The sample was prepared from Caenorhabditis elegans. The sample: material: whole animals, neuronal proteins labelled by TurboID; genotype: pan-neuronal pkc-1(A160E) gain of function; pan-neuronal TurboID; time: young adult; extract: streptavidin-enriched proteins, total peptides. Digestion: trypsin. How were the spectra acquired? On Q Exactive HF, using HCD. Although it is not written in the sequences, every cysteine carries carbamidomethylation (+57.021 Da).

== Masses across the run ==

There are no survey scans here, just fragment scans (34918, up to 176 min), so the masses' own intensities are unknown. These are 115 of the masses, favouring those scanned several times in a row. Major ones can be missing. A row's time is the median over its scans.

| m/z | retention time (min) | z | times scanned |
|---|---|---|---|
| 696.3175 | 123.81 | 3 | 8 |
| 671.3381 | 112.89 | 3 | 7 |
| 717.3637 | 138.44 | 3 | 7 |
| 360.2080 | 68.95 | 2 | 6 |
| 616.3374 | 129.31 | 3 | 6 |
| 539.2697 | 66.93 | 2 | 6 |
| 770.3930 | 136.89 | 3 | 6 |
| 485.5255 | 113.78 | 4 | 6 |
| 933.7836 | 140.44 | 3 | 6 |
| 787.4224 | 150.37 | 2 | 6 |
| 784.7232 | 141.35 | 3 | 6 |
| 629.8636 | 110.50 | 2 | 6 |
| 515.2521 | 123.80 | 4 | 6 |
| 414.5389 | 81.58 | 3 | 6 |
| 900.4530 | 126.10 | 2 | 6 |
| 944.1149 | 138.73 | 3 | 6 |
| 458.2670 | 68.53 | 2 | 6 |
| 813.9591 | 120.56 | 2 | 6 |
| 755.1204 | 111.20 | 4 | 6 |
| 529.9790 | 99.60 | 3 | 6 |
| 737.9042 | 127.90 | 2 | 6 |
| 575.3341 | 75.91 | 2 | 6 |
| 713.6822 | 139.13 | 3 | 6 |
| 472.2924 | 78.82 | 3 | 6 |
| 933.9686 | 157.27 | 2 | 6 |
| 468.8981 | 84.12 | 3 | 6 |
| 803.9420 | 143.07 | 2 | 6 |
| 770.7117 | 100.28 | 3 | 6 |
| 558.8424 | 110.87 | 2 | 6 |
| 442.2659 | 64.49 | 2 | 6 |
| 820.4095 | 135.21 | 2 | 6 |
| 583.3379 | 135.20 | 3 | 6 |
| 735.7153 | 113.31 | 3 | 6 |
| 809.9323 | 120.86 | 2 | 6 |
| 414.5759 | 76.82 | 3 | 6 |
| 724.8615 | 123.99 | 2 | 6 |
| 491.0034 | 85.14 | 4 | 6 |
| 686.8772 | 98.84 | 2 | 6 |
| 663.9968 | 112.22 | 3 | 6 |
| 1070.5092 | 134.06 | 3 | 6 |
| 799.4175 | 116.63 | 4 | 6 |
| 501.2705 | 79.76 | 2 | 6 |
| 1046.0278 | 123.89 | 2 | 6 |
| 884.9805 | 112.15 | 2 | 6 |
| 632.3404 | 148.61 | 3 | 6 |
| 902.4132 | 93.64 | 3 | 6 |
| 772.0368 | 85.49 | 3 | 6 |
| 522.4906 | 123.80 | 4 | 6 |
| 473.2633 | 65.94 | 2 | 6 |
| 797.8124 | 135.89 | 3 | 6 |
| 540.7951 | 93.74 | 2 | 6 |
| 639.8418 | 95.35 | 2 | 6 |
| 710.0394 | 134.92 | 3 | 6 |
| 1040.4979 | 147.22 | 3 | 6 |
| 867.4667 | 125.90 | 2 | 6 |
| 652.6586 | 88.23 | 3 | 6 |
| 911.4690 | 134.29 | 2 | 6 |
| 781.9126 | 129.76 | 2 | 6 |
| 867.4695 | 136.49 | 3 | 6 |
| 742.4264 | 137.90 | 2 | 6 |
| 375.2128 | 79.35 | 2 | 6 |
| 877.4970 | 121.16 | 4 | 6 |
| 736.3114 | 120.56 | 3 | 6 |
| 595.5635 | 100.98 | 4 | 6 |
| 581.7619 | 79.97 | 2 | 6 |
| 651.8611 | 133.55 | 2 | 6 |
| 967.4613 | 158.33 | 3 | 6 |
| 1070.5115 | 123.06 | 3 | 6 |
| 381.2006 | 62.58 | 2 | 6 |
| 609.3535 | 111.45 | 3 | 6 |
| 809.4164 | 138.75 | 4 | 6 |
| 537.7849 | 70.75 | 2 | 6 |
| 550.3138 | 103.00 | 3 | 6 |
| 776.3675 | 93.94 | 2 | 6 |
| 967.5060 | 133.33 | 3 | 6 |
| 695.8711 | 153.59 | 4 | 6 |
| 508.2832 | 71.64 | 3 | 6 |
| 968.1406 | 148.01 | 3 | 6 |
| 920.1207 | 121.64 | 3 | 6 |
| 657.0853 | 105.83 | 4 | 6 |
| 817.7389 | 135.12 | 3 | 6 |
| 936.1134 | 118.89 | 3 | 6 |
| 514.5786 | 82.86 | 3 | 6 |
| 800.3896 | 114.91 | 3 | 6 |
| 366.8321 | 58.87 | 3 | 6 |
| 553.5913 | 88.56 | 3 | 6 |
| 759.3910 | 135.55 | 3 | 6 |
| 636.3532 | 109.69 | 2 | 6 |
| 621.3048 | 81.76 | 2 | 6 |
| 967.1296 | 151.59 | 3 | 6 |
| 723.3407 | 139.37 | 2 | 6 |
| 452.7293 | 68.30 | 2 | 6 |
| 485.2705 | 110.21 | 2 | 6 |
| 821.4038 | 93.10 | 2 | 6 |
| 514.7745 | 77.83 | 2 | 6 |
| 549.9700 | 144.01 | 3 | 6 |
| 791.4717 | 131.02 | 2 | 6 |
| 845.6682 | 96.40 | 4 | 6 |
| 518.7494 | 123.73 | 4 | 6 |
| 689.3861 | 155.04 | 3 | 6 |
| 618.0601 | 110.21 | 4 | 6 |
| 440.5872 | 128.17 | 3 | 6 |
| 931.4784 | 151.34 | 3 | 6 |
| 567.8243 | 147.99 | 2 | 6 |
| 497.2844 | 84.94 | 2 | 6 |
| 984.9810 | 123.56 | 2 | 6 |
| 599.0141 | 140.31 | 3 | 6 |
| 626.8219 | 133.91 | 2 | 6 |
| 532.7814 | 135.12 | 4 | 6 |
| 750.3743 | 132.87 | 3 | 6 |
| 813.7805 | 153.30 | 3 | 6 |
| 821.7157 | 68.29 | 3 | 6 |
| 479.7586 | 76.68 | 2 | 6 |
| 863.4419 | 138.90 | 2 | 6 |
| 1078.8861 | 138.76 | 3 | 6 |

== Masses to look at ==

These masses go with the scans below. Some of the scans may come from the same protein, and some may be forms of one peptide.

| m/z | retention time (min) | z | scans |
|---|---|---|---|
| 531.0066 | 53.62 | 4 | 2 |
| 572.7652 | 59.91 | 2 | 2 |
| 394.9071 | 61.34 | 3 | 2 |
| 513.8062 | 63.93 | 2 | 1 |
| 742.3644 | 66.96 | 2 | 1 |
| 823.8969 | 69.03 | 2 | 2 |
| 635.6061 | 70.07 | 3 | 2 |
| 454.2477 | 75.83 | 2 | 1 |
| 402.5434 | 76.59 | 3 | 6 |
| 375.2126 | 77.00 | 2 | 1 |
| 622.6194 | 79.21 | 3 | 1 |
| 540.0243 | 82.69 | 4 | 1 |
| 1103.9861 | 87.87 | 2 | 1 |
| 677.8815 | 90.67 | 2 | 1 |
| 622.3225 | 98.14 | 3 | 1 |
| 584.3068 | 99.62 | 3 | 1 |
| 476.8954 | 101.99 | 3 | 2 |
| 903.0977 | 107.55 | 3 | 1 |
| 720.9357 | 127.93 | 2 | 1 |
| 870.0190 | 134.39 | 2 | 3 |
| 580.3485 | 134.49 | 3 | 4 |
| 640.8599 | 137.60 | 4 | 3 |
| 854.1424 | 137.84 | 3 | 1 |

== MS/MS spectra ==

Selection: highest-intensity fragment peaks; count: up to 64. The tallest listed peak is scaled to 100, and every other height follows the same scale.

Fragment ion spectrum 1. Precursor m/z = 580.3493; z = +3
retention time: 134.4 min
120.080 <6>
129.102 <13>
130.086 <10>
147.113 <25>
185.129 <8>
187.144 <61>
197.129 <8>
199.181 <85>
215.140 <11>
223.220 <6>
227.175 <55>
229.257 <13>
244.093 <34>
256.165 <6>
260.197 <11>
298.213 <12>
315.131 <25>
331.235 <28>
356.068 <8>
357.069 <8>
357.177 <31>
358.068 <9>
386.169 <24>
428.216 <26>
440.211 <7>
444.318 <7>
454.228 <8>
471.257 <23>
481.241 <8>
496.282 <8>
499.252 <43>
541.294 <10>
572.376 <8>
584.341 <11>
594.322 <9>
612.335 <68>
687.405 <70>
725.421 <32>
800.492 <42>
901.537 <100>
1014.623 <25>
Annotation: 147.113 y1, 260.197 y2, 331.235 y3, 444.318 y4, 572.376 y5, 687.405 y6, 800.492 y7, 901.537 y8, 1014.623 y9, 227.175 b2, 298.213 b3, 612.335 b7, 725.421 b8, 129.102 y1-H2O, 130.086 y1-NH3, 594.322 b7-H2O, 199.181 a2, 584.341 a7, 185.129 internal-LA, 187.144 internal-IT-CO, 197.129 internal-IT-H2O, 215.140 internal-IT, 244.093 internal-DQ, 256.165 internal-LAA, 315.131 internal-AGGE, 357.177 internal-LDQ, 428.216 internal-DQLA
Potential peptides:
- ILAAGGEIITLDQLALK (very high, 99%)
Source protein: Large ribosomal subunit protein eL18 (rpl-18, O45946)

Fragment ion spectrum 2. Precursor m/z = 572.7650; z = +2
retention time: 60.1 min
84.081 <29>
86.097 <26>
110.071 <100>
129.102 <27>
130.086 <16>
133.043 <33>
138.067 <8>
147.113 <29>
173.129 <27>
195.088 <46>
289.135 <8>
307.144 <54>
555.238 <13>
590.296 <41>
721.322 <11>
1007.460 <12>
Annotation: 147.113 y1, 307.144 y2, 590.296 y5, 1007.460 y9, 195.088 b2, 555.238 b5, 129.102 y1-H2O, 130.086 y1-NH3, 289.135 y2-H2O, 721.322 b7-H2O, 84.081 immonium K-NH3, 110.071 immonium H, 133.043 immonium C(cam)
Potential peptides:
- HGCTVPSVCK (very high, 99%)
Source protein: Adenosine kinase (adk-1, Q93934)

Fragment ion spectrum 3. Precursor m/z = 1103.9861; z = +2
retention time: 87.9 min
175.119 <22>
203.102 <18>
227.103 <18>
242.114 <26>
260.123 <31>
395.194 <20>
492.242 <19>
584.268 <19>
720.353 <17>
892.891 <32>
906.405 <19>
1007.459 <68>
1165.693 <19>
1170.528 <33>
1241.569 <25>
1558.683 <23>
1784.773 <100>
Annotation: 175.119 y1, 492.242 y4, 720.353 y6, 906.405 y8, 1007.459 y9, 1170.528 y10, 1241.569 y11, 1558.683 y14, 1784.773 y16, 892.891 y16++, 203.102 b2, 260.123 b3, 242.114 b3-H2O, 227.103 internal-PE
Potential peptides:
- TTGYPETSEAYTGELDTTDR (very high, 99%)
Source protein: Moesin/ezrin/radixin homolog 1 (frm-1, G5EEG8)

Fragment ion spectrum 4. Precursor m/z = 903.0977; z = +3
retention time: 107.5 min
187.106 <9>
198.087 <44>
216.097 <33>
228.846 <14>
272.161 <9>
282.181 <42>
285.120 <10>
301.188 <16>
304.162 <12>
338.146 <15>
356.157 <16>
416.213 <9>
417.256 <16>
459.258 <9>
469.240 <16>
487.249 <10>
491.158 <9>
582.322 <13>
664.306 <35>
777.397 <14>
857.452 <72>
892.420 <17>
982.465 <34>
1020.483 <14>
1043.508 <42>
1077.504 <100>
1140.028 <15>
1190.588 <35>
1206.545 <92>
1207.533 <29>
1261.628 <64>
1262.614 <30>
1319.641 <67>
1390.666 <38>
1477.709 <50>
Annotation: 417.256 y3, 857.452 y7, 1043.508 y9, 1190.588 y10, 1261.628 y11, 982.465 y17++, 187.106 b2, 282.181 b3-H2O, 491.158 internal-CQSD
Potential peptides:
- VSIMNAQCQSDLVAFGEPVEDKNR (high, 90%)
Source protein: Dynamin-1-like protein drp-1 (drp-1, Q8WQC9)

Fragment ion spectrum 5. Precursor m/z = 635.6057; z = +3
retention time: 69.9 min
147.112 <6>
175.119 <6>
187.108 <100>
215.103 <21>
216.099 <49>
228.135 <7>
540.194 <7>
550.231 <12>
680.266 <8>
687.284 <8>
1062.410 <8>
Annotation: 147.112 y1, 550.231 y4, 687.284 y5, 1062.410 y8, 215.103 b2, 680.266 y10-NH3++, 187.108 a2, 216.099 internal-SQ, 228.135 internal-QV
Potential peptides:
- DVSQVQWCQSHCQDK (high, 90%)
Source protein: ZP domain-containing protein (CELE_F52E1.14, Q2PJ97)

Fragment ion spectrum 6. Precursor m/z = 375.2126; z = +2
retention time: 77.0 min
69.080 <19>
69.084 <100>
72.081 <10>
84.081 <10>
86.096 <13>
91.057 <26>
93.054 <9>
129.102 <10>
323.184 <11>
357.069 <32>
Annotation: 129.102 y1-H2O, 84.081 immonium K-NH3
Potential peptides:
- KGDSKSK (low, 55%)
Source protein: Moesin/ezrin/radixin homolog 1 (frm-1, G5EEG8), if the peptide is right

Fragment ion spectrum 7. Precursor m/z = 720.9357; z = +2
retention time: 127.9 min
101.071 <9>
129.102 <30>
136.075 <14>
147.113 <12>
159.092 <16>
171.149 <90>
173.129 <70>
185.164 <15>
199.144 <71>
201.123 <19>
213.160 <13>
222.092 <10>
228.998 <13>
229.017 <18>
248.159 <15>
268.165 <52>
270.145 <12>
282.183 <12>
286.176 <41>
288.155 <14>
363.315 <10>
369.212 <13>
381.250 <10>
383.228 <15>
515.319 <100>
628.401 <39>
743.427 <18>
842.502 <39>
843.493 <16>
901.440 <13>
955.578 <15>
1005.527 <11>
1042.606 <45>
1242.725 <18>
Annotation: 147.113 y1, 248.159 y2, 515.319 y5, 628.401 y6, 743.427 y7, 842.502 y8, 955.578 y9, 1042.606 y10, 1242.725 y12, 199.144 b2, 286.176 b3, 129.102 y1-H2O, 268.165 b3-H2O, 381.250 b4-H2O, 171.149 a2, 173.129 internal-SL-CO, 185.164 internal-LV-CO, 201.123 internal-SL, 213.160 internal-LV, 270.145 internal-SLS-H2O, 288.155 internal-SLS, 369.212 internal-PGIT
Potential peptides:
- VVSLSLVDLPGITK (very high, 99%)
Source protein: Dynamin-1-like protein drp-1 (drp-1, Q8WQC9)

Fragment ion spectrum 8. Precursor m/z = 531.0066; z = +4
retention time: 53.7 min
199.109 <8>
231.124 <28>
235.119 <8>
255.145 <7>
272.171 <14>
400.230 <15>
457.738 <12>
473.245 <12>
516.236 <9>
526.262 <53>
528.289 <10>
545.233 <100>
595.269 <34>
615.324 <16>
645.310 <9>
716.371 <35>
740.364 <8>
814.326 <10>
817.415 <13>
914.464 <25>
Annotation: 272.171 y2, 400.230 y3, 528.289 y4, 615.324 y5, 716.371 y6, 817.415 y7, 914.464 y8, 457.738 y8++, 526.262 y9++, 740.364 y13++, 545.233 b5, 814.326 b8, 255.145 y2-NH3, 595.269 b11-H2O++, 199.109 internal-PT, 235.119 internal-HP
Potential peptides:
- GTDRDPGDQKHPTTSQQPR (very high, 99%)
Source protein: Moesin/ezrin/radixin homolog 1 (frm-1, G5EEG8)

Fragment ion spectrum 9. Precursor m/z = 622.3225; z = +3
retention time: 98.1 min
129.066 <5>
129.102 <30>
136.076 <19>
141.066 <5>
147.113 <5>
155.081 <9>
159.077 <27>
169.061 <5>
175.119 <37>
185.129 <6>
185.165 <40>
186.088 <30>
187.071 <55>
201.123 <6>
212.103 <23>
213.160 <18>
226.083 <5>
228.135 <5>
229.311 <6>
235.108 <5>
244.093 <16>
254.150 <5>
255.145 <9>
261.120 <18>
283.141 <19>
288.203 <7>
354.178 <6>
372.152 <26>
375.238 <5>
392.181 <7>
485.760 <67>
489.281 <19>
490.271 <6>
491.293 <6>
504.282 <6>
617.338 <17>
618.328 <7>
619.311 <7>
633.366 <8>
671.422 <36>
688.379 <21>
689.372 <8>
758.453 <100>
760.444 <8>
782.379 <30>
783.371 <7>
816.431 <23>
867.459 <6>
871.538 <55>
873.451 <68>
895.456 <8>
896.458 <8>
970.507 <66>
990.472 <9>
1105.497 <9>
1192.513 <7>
Annotation: 175.119 y1, 288.203 y2, 375.238 y3, 489.281 y4, 617.338 y5, 688.379 y6, 816.431 y8, 873.451 y9, 970.507 y10, 485.760 y10++, 490.271 b4, 619.311 b5, 782.379 b6, 895.456 b7, 235.108 a2, 867.459 a7, 186.088 internal-GGA, 212.103 internal-PGG, 283.141 internal-PGGA, 354.178 internal-PGGAA, 392.181 internal-VEY, 504.282 internal-FKVE, 136.076 immonium Y, 896.458 b7 isotope
Potential peptides:
- DFKVEYIPGGAAQNSLR (very high, 99%)
Source protein: Adenosine kinase (adk-1, Q93934)
Apparently also in the isolation window: DAGQISGLNVLR/2 at m/z 621.84, with 187.071 b2, 244.093 b3, 372.152 b4, 671.422 y6, 758.453 y7, 871.538 y8

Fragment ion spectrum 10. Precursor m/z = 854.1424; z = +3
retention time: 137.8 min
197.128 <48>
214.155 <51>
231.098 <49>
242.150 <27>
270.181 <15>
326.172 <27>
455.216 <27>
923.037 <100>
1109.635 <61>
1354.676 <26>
Annotation: 1109.635 y10, 923.037 y17++, 242.150 b2, 326.172 b3-NH3, 455.216 b4-NH3, 214.155 a2, 231.098 internal-TE
Potential peptides:
- QITEMLPGILNQLGPESLTHLKK (low, 60%)
Source protein: Transcription factor BTF3 homolog (icd-1, Q18885), if the peptide is right

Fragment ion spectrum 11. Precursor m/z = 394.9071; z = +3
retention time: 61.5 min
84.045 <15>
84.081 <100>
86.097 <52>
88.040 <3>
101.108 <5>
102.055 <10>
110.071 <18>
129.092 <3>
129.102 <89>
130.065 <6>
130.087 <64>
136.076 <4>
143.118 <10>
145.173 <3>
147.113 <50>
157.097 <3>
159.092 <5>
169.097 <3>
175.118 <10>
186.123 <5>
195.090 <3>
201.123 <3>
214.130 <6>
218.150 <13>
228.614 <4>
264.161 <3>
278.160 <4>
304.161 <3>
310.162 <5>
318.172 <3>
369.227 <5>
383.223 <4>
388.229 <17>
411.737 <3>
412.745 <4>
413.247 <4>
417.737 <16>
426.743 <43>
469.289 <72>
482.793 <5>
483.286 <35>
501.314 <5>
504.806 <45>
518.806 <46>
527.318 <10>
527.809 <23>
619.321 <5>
Annotation: 147.113 y1, 218.150 y2, 214.130 b3++, 278.160 b4++, 383.223 b6++, 426.743 b7++, 483.286 b8++, 518.806 b9++, 129.102 y1-H2O, 130.087 y1-NH3, 201.123 y2-NH3, 504.806 y9-H2O++, 318.172 b5-NH3++, 417.737 b7-H2O++, 84.045 immonium Q-NH3, 84.081 immonium K-NH3, 86.097 immonium L/I, 101.108 immonium K
Potential peptides:
- RNRQPLSLAK (very high, 99%)
Source protein: Large ribosomal subunit protein eL18 (rpl-18, O45946)

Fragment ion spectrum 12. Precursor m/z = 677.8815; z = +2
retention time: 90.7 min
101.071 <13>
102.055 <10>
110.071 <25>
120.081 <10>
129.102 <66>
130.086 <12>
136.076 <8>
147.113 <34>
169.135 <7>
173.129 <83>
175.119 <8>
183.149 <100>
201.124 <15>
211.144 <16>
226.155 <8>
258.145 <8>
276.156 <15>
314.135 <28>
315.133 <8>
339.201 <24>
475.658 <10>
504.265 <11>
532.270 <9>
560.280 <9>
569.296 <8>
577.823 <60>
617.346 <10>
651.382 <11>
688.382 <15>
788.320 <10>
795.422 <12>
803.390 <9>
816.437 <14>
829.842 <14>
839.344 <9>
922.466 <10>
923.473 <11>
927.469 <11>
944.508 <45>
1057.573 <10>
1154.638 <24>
Annotation: 147.113 y1, 276.156 y2, 504.265 y4, 617.346 y5, 688.382 y6, 816.437 y7, 944.508 y8, 1057.573 y9, 1154.638 y10, 577.823 y10++, 201.124 b2, 129.102 y1-H2O, 130.086 y1-NH3, 258.145 y2-H2O, 927.469 y8-NH3, 173.129 a2, 183.149 internal-IP-CO, 211.144 internal-IP, 339.201 internal-PIQ, 651.382 internal-PIQQAI, 101.071 immonium Q, 102.055 immonium E
Potential peptides:
- SIPIQQAIVEEK (very high, 99%)
Source protein: Heat shock protein hsp-16.2 (hsp-16.2, P06582)

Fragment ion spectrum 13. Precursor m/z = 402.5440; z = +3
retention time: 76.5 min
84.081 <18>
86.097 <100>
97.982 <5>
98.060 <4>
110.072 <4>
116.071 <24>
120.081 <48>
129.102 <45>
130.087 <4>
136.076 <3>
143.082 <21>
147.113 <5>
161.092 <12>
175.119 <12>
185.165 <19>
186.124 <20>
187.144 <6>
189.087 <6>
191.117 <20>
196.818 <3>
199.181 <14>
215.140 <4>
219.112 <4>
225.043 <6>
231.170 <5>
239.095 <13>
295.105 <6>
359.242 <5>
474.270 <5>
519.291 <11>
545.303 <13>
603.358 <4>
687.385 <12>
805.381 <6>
Annotation: no assignments
Potential peptides: unassigned

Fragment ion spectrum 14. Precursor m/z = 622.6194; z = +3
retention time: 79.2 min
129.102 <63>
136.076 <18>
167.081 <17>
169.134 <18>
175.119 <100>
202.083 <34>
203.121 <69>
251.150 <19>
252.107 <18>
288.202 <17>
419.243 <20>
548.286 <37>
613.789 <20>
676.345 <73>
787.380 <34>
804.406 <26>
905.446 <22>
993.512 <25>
Annotation: 175.119 y1, 288.202 y2, 419.243 y3, 548.286 y4, 676.345 y5, 804.406 y6, 905.446 y7, 787.380 y6-NH3, 203.121 a2
Potential peptides:
- MVQHCGFTTQQEMIR (very high, 99%)
Source protein: Dynamin-1-like protein drp-1 (drp-1, Q8WQC9)

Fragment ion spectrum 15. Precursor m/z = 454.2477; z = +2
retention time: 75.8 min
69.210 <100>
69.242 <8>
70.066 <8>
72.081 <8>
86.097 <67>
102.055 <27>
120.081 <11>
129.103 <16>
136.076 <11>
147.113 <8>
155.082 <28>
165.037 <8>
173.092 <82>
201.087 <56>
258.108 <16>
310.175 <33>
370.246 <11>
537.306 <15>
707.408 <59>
Annotation: 147.113 y1, 310.175 y2, 537.306 y5, 707.408 y7, 201.087 b2, 258.108 b3, 129.103 y1-H2O, 173.092 a2, 86.097 immonium L/I, 102.055 immonium E, 136.076 immonium Y
Potential peptides:
- AEGLGGIYK (very high, 99%)
Source protein: Putative tricarboxylate transport protein, mitochondrial (K11H3.3, P34519)

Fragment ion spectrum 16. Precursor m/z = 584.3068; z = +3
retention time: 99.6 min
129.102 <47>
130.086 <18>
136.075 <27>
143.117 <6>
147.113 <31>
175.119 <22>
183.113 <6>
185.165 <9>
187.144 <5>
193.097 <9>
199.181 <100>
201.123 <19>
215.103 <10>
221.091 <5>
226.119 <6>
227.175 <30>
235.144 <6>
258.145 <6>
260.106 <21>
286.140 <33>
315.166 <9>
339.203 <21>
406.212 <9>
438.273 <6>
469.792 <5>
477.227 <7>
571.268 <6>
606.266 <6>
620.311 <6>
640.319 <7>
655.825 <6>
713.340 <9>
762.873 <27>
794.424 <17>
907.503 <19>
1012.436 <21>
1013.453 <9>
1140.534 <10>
Annotation: 147.113 y1, 406.212 y3, 640.319 y5, 1012.436 y8, 1140.534 y9, 620.311 y10++, 655.825 y11++, 713.340 y12++, 762.873 y13++, 227.175 b2, 129.102 y1-H2O, 130.086 y1-NH3, 258.145 y2-NH3, 199.181 a2, 215.103 internal-VD, 260.106 internal-MQ, 286.140 internal-VDA
Potential peptides:
- LIVDAVKDEQSFMQK (very high, 99%)
Source protein: Dynamin-1-like protein drp-1 (drp-1, Q8WQC9)

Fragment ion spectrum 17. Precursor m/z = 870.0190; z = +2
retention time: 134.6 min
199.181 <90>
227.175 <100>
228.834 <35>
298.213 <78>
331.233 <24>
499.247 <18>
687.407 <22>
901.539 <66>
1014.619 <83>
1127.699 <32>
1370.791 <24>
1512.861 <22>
Same neutral mass as scan 1, in a different charge state and at about the same time. Shared peaks include scan 1's b2, b3, y3, y6, y8 and y9.
Annotation: 331.233 y3, 687.407 y6, 901.539 y8, 1014.619 y9, 1127.699 y10, 1370.791 y13, 1512.861 y15, 227.175 b2, 298.213 b3, 199.181 a2
Potential peptides:
- ILAAGGEIITLDQLALK (very high, 99%)
Source protein: Large ribosomal subunit protein eL18 (rpl-18, O45946)

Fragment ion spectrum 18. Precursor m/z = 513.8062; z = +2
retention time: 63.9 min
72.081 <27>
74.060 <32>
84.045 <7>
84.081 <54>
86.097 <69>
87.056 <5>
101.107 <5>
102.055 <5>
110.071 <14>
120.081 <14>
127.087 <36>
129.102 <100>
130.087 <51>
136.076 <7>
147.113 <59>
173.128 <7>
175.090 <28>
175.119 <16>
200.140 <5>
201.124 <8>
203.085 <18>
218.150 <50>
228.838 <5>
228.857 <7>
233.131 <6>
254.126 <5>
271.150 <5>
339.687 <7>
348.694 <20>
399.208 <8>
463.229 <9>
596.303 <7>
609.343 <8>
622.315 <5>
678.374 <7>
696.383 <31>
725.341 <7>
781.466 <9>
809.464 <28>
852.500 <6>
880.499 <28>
Against scan 11, the neutral mass is about 156.10 Da lighter. The peaks in common include that scan's y1 and y2. Moved by the same mass, divided by the ion's charge: that scan's b7++ to 348.694 (b6++ here).
Annotation: 147.113 y1, 218.150 y2, 271.150 b2, 399.208 b3, 609.343 b5, 696.383 b6, 348.694 b6++, 809.464 b7, 880.499 b8, 129.102 y1-H2O, 130.087 y1-NH3, 200.140 y2-H2O, 201.124 y2-NH3, 254.126 b2-NH3, 678.374 b6-H2O, 339.687 b6-H2O++, 87.056 a1, 781.466 a7, 852.500 a8, 84.045 immonium Q-NH3, 84.081 immonium K-NH3, 86.097 immonium L/I, 101.107 immonium K
Potential peptides:
- NRQPLSLAK (very high, 99%)
Source protein: Large ribosomal subunit protein eL18 (rpl-18, O45946)

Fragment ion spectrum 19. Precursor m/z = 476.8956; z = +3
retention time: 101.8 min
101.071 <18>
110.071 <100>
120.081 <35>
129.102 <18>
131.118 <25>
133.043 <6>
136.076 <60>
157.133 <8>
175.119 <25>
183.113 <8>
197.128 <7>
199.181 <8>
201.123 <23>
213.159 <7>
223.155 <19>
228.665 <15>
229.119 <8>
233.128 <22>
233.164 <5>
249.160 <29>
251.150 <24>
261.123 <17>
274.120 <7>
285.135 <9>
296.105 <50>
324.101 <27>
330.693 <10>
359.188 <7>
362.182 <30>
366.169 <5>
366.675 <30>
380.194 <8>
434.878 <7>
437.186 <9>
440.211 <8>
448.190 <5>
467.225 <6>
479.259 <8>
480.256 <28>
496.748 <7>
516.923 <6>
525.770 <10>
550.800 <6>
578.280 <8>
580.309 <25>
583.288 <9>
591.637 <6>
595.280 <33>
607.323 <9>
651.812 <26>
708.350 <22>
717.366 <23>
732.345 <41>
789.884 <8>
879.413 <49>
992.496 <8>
Annotation: 175.119 y1, 480.256 y4, 595.280 y5, 732.345 y6, 366.675 y6++, 879.413 y7, 440.211 y7++, 992.496 y8, 496.748 y8++, 578.280 y9++, 274.120 b2, 437.186 b3, 362.182 y3-NH3, 285.135 internal-FH, 296.105 internal-CY-CO, 324.101 internal-CY, 110.071 immonium H, 120.081 immonium F, 133.043 immonium C(cam), 136.076 immonium Y
Potential peptides:
- ICYIFHDTFGR (very high, 99%)
Source protein: Dynamin-1-like protein drp-1 (drp-1, Q8WQC9)

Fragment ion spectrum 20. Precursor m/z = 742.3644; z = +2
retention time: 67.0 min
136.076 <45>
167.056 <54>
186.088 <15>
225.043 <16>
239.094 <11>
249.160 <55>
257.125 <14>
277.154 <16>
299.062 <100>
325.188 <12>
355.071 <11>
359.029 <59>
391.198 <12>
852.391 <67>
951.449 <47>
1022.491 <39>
Annotation: 852.391 y8, 951.449 y9, 1022.491 y10, 277.154 b2, 391.198 b3, 249.160 a2, 186.088 internal-NA, 257.125 internal-NAA, 136.076 immonium Y
Potential peptides:
- IYNAAVASNCSVSK (high, 90%)
Source protein: Uncharacterized protein R102.4 (R102.4, Q21890)

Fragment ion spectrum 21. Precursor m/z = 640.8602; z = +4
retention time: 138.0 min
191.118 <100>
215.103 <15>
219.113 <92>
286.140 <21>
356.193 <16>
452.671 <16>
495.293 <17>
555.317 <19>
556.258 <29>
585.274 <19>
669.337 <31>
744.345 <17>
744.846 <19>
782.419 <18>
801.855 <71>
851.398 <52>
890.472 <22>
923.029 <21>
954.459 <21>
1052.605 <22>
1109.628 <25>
Annotation: 1052.605 y9, 1109.628 y10, 555.317 y10++, 923.029 y17++, 585.274 b5-H2O
Potential peptides:
- QITEMLPGILNQLGPESLTHLKK (low, 60%)
Source protein: Transcription factor BTF3 homolog (icd-1, Q18885), if the peptide is right

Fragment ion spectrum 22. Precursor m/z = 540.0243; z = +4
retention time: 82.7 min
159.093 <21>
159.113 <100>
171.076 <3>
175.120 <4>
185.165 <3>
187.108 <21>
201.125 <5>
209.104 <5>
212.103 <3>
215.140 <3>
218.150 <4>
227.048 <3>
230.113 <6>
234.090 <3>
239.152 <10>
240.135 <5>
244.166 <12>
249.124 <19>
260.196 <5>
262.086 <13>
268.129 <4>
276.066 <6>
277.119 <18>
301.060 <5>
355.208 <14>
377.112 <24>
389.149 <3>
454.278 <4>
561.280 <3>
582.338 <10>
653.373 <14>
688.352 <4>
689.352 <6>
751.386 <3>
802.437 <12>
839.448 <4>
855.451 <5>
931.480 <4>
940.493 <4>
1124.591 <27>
Annotation: 218.150 y2, 355.208 y3, 454.278 y4, 582.338 y5, 653.373 y6, 839.448 y7, 940.493 y8, 1124.591 y10, 855.451 y15++, 187.108 b2, 201.125 y2-NH3, 159.113 a2, 209.104 internal-HA, 212.103 internal-TQ-H2O, 215.140 internal-LT, 230.113 internal-TQ, 234.090 internal-TC-CO, 262.086 internal-TC, 276.066 internal-CD, 377.112 internal-TCD, 389.149 internal-CDL, 159.093 immonium W
Potential peptides:
- SVTCDLTQKPSTWAQVHAK (very high, 99%)
Source protein: ZP domain-containing protein (CELE_F52E1.14, Q2PJ97)

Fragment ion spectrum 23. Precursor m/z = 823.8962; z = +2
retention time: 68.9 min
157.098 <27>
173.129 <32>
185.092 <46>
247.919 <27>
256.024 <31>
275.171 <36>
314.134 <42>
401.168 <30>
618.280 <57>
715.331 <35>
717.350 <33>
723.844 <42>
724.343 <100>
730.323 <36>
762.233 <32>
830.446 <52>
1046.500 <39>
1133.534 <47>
Annotation: 275.171 y2, 618.280 y5, 717.350 y6, 830.446 y7, 1046.500 y9, 1133.534 y10, 723.844 y13++, 715.331 y13-NH3++, 173.129 a2, 157.098 internal-SP-CO, 185.092 internal-SP, 314.134 internal-PSE, 401.168 internal-SPSE
Potential peptides:
- ISPSESSEIVNNDQK (very high, 99%)
Source protein: Heat shock protein hsp-16.2 (hsp-16.2, P06582)

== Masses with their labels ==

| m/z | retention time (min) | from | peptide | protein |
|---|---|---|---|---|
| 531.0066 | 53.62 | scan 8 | GTDRDPGDQKHPTTSQQPR | frm-1 |
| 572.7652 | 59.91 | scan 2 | HGCTVPSVCK | adk-1 |
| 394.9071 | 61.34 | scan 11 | RNRQPLSLAK | rpl-18 |
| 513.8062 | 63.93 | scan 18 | NRQPLSLAK | rpl-18 |
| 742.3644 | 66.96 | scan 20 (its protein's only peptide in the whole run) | IYNAAVASNCSVSK | R102.4 (rests on one peptide) |
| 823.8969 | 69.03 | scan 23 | ISPSESSEIVNNDQK | hsp-16.2 |
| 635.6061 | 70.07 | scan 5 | DVSQVQWCQSHCQDK | ZP domain-containing protein (Q2PJ97) |
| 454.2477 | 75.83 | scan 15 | AEGLGGIYK | K11H3.3 |
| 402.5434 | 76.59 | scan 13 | no label | - |
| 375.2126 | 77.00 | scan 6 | KGDSKSK (uncertain) | frm-1, if the peptide is right |
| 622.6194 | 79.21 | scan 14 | MVQHCGFTTQQEMIR | drp-1 |
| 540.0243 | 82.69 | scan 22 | SVTCDLTQKPSTWAQVHAK | ZP domain-containing protein (Q2PJ97) |
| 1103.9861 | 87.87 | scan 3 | TTGYPETSEAYTGELDTTDR | frm-1 |
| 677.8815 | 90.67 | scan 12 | SIPIQQAIVEEK | hsp-16.2 |
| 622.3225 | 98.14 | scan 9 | DFKVEYIPGGAAQNSLR | adk-1 |
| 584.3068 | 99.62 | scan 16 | LIVDAVKDEQSFMQK | drp-1 |
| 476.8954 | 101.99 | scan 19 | ICYIFHDTFGR | drp-1 |
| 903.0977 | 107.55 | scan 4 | VSIMNAQCQSDLVAFGEPVEDKNR | drp-1 |
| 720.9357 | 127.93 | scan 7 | VVSLSLVDLPGITK | drp-1 |
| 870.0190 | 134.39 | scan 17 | ILAAGGEIITLDQLALK | rpl-18 |
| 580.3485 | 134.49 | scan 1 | ILAAGGEIITLDQLALK | rpl-18 |
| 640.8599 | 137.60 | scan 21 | QITEMLPGILNQLGPESLTHLKK (uncertain) | icd-1, if the peptide is right |
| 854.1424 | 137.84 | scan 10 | QITEMLPGILNQLGPESLTHLKK (uncertain) | icd-1, if the peptide is right |

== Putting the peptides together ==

- Scans 1, 11, 17 and 18: 3 peptides of Large ribosomal subunit protein eL18 (rpl-18, O45946). These scans cover residues 56-65 and 113-129 of its 188 residues.
- Scans 2 and 9: 2 peptides of Adenosine kinase (adk-1, Q93934). These scans cover residues 55-71 and 331-340 of its 342 residues.
- Scans 3 and 8: 2 peptides of Moesin/ezrin/radixin homolog 1 (frm-1, G5EEG8). These scans cover residues 2-20 and 1224-1243 of its 4648 residues. Scan 6 may belong here too.
- Scans 4, 7, 14, 16 and 19: 5 peptides of Dynamin-1-like protein drp-1 (drp-1, Q8WQC9). These scans cover residues 141-154, 259-273, 310-333, 368-378 and 444-458 of its 712 residues.
- Scans 5 and 22: 2 peptides of ZP domain-containing protein (CELE_F52E1.14, Q2PJ97). These scans cover residues 20-38 and 102-116 of its 203 residues.
- Scans 12 and 23: 2 peptides of Heat shock protein hsp-16.2 (hsp-16.2, P06582). These scans cover residues 35-49 and 131-142 of its 145 residues.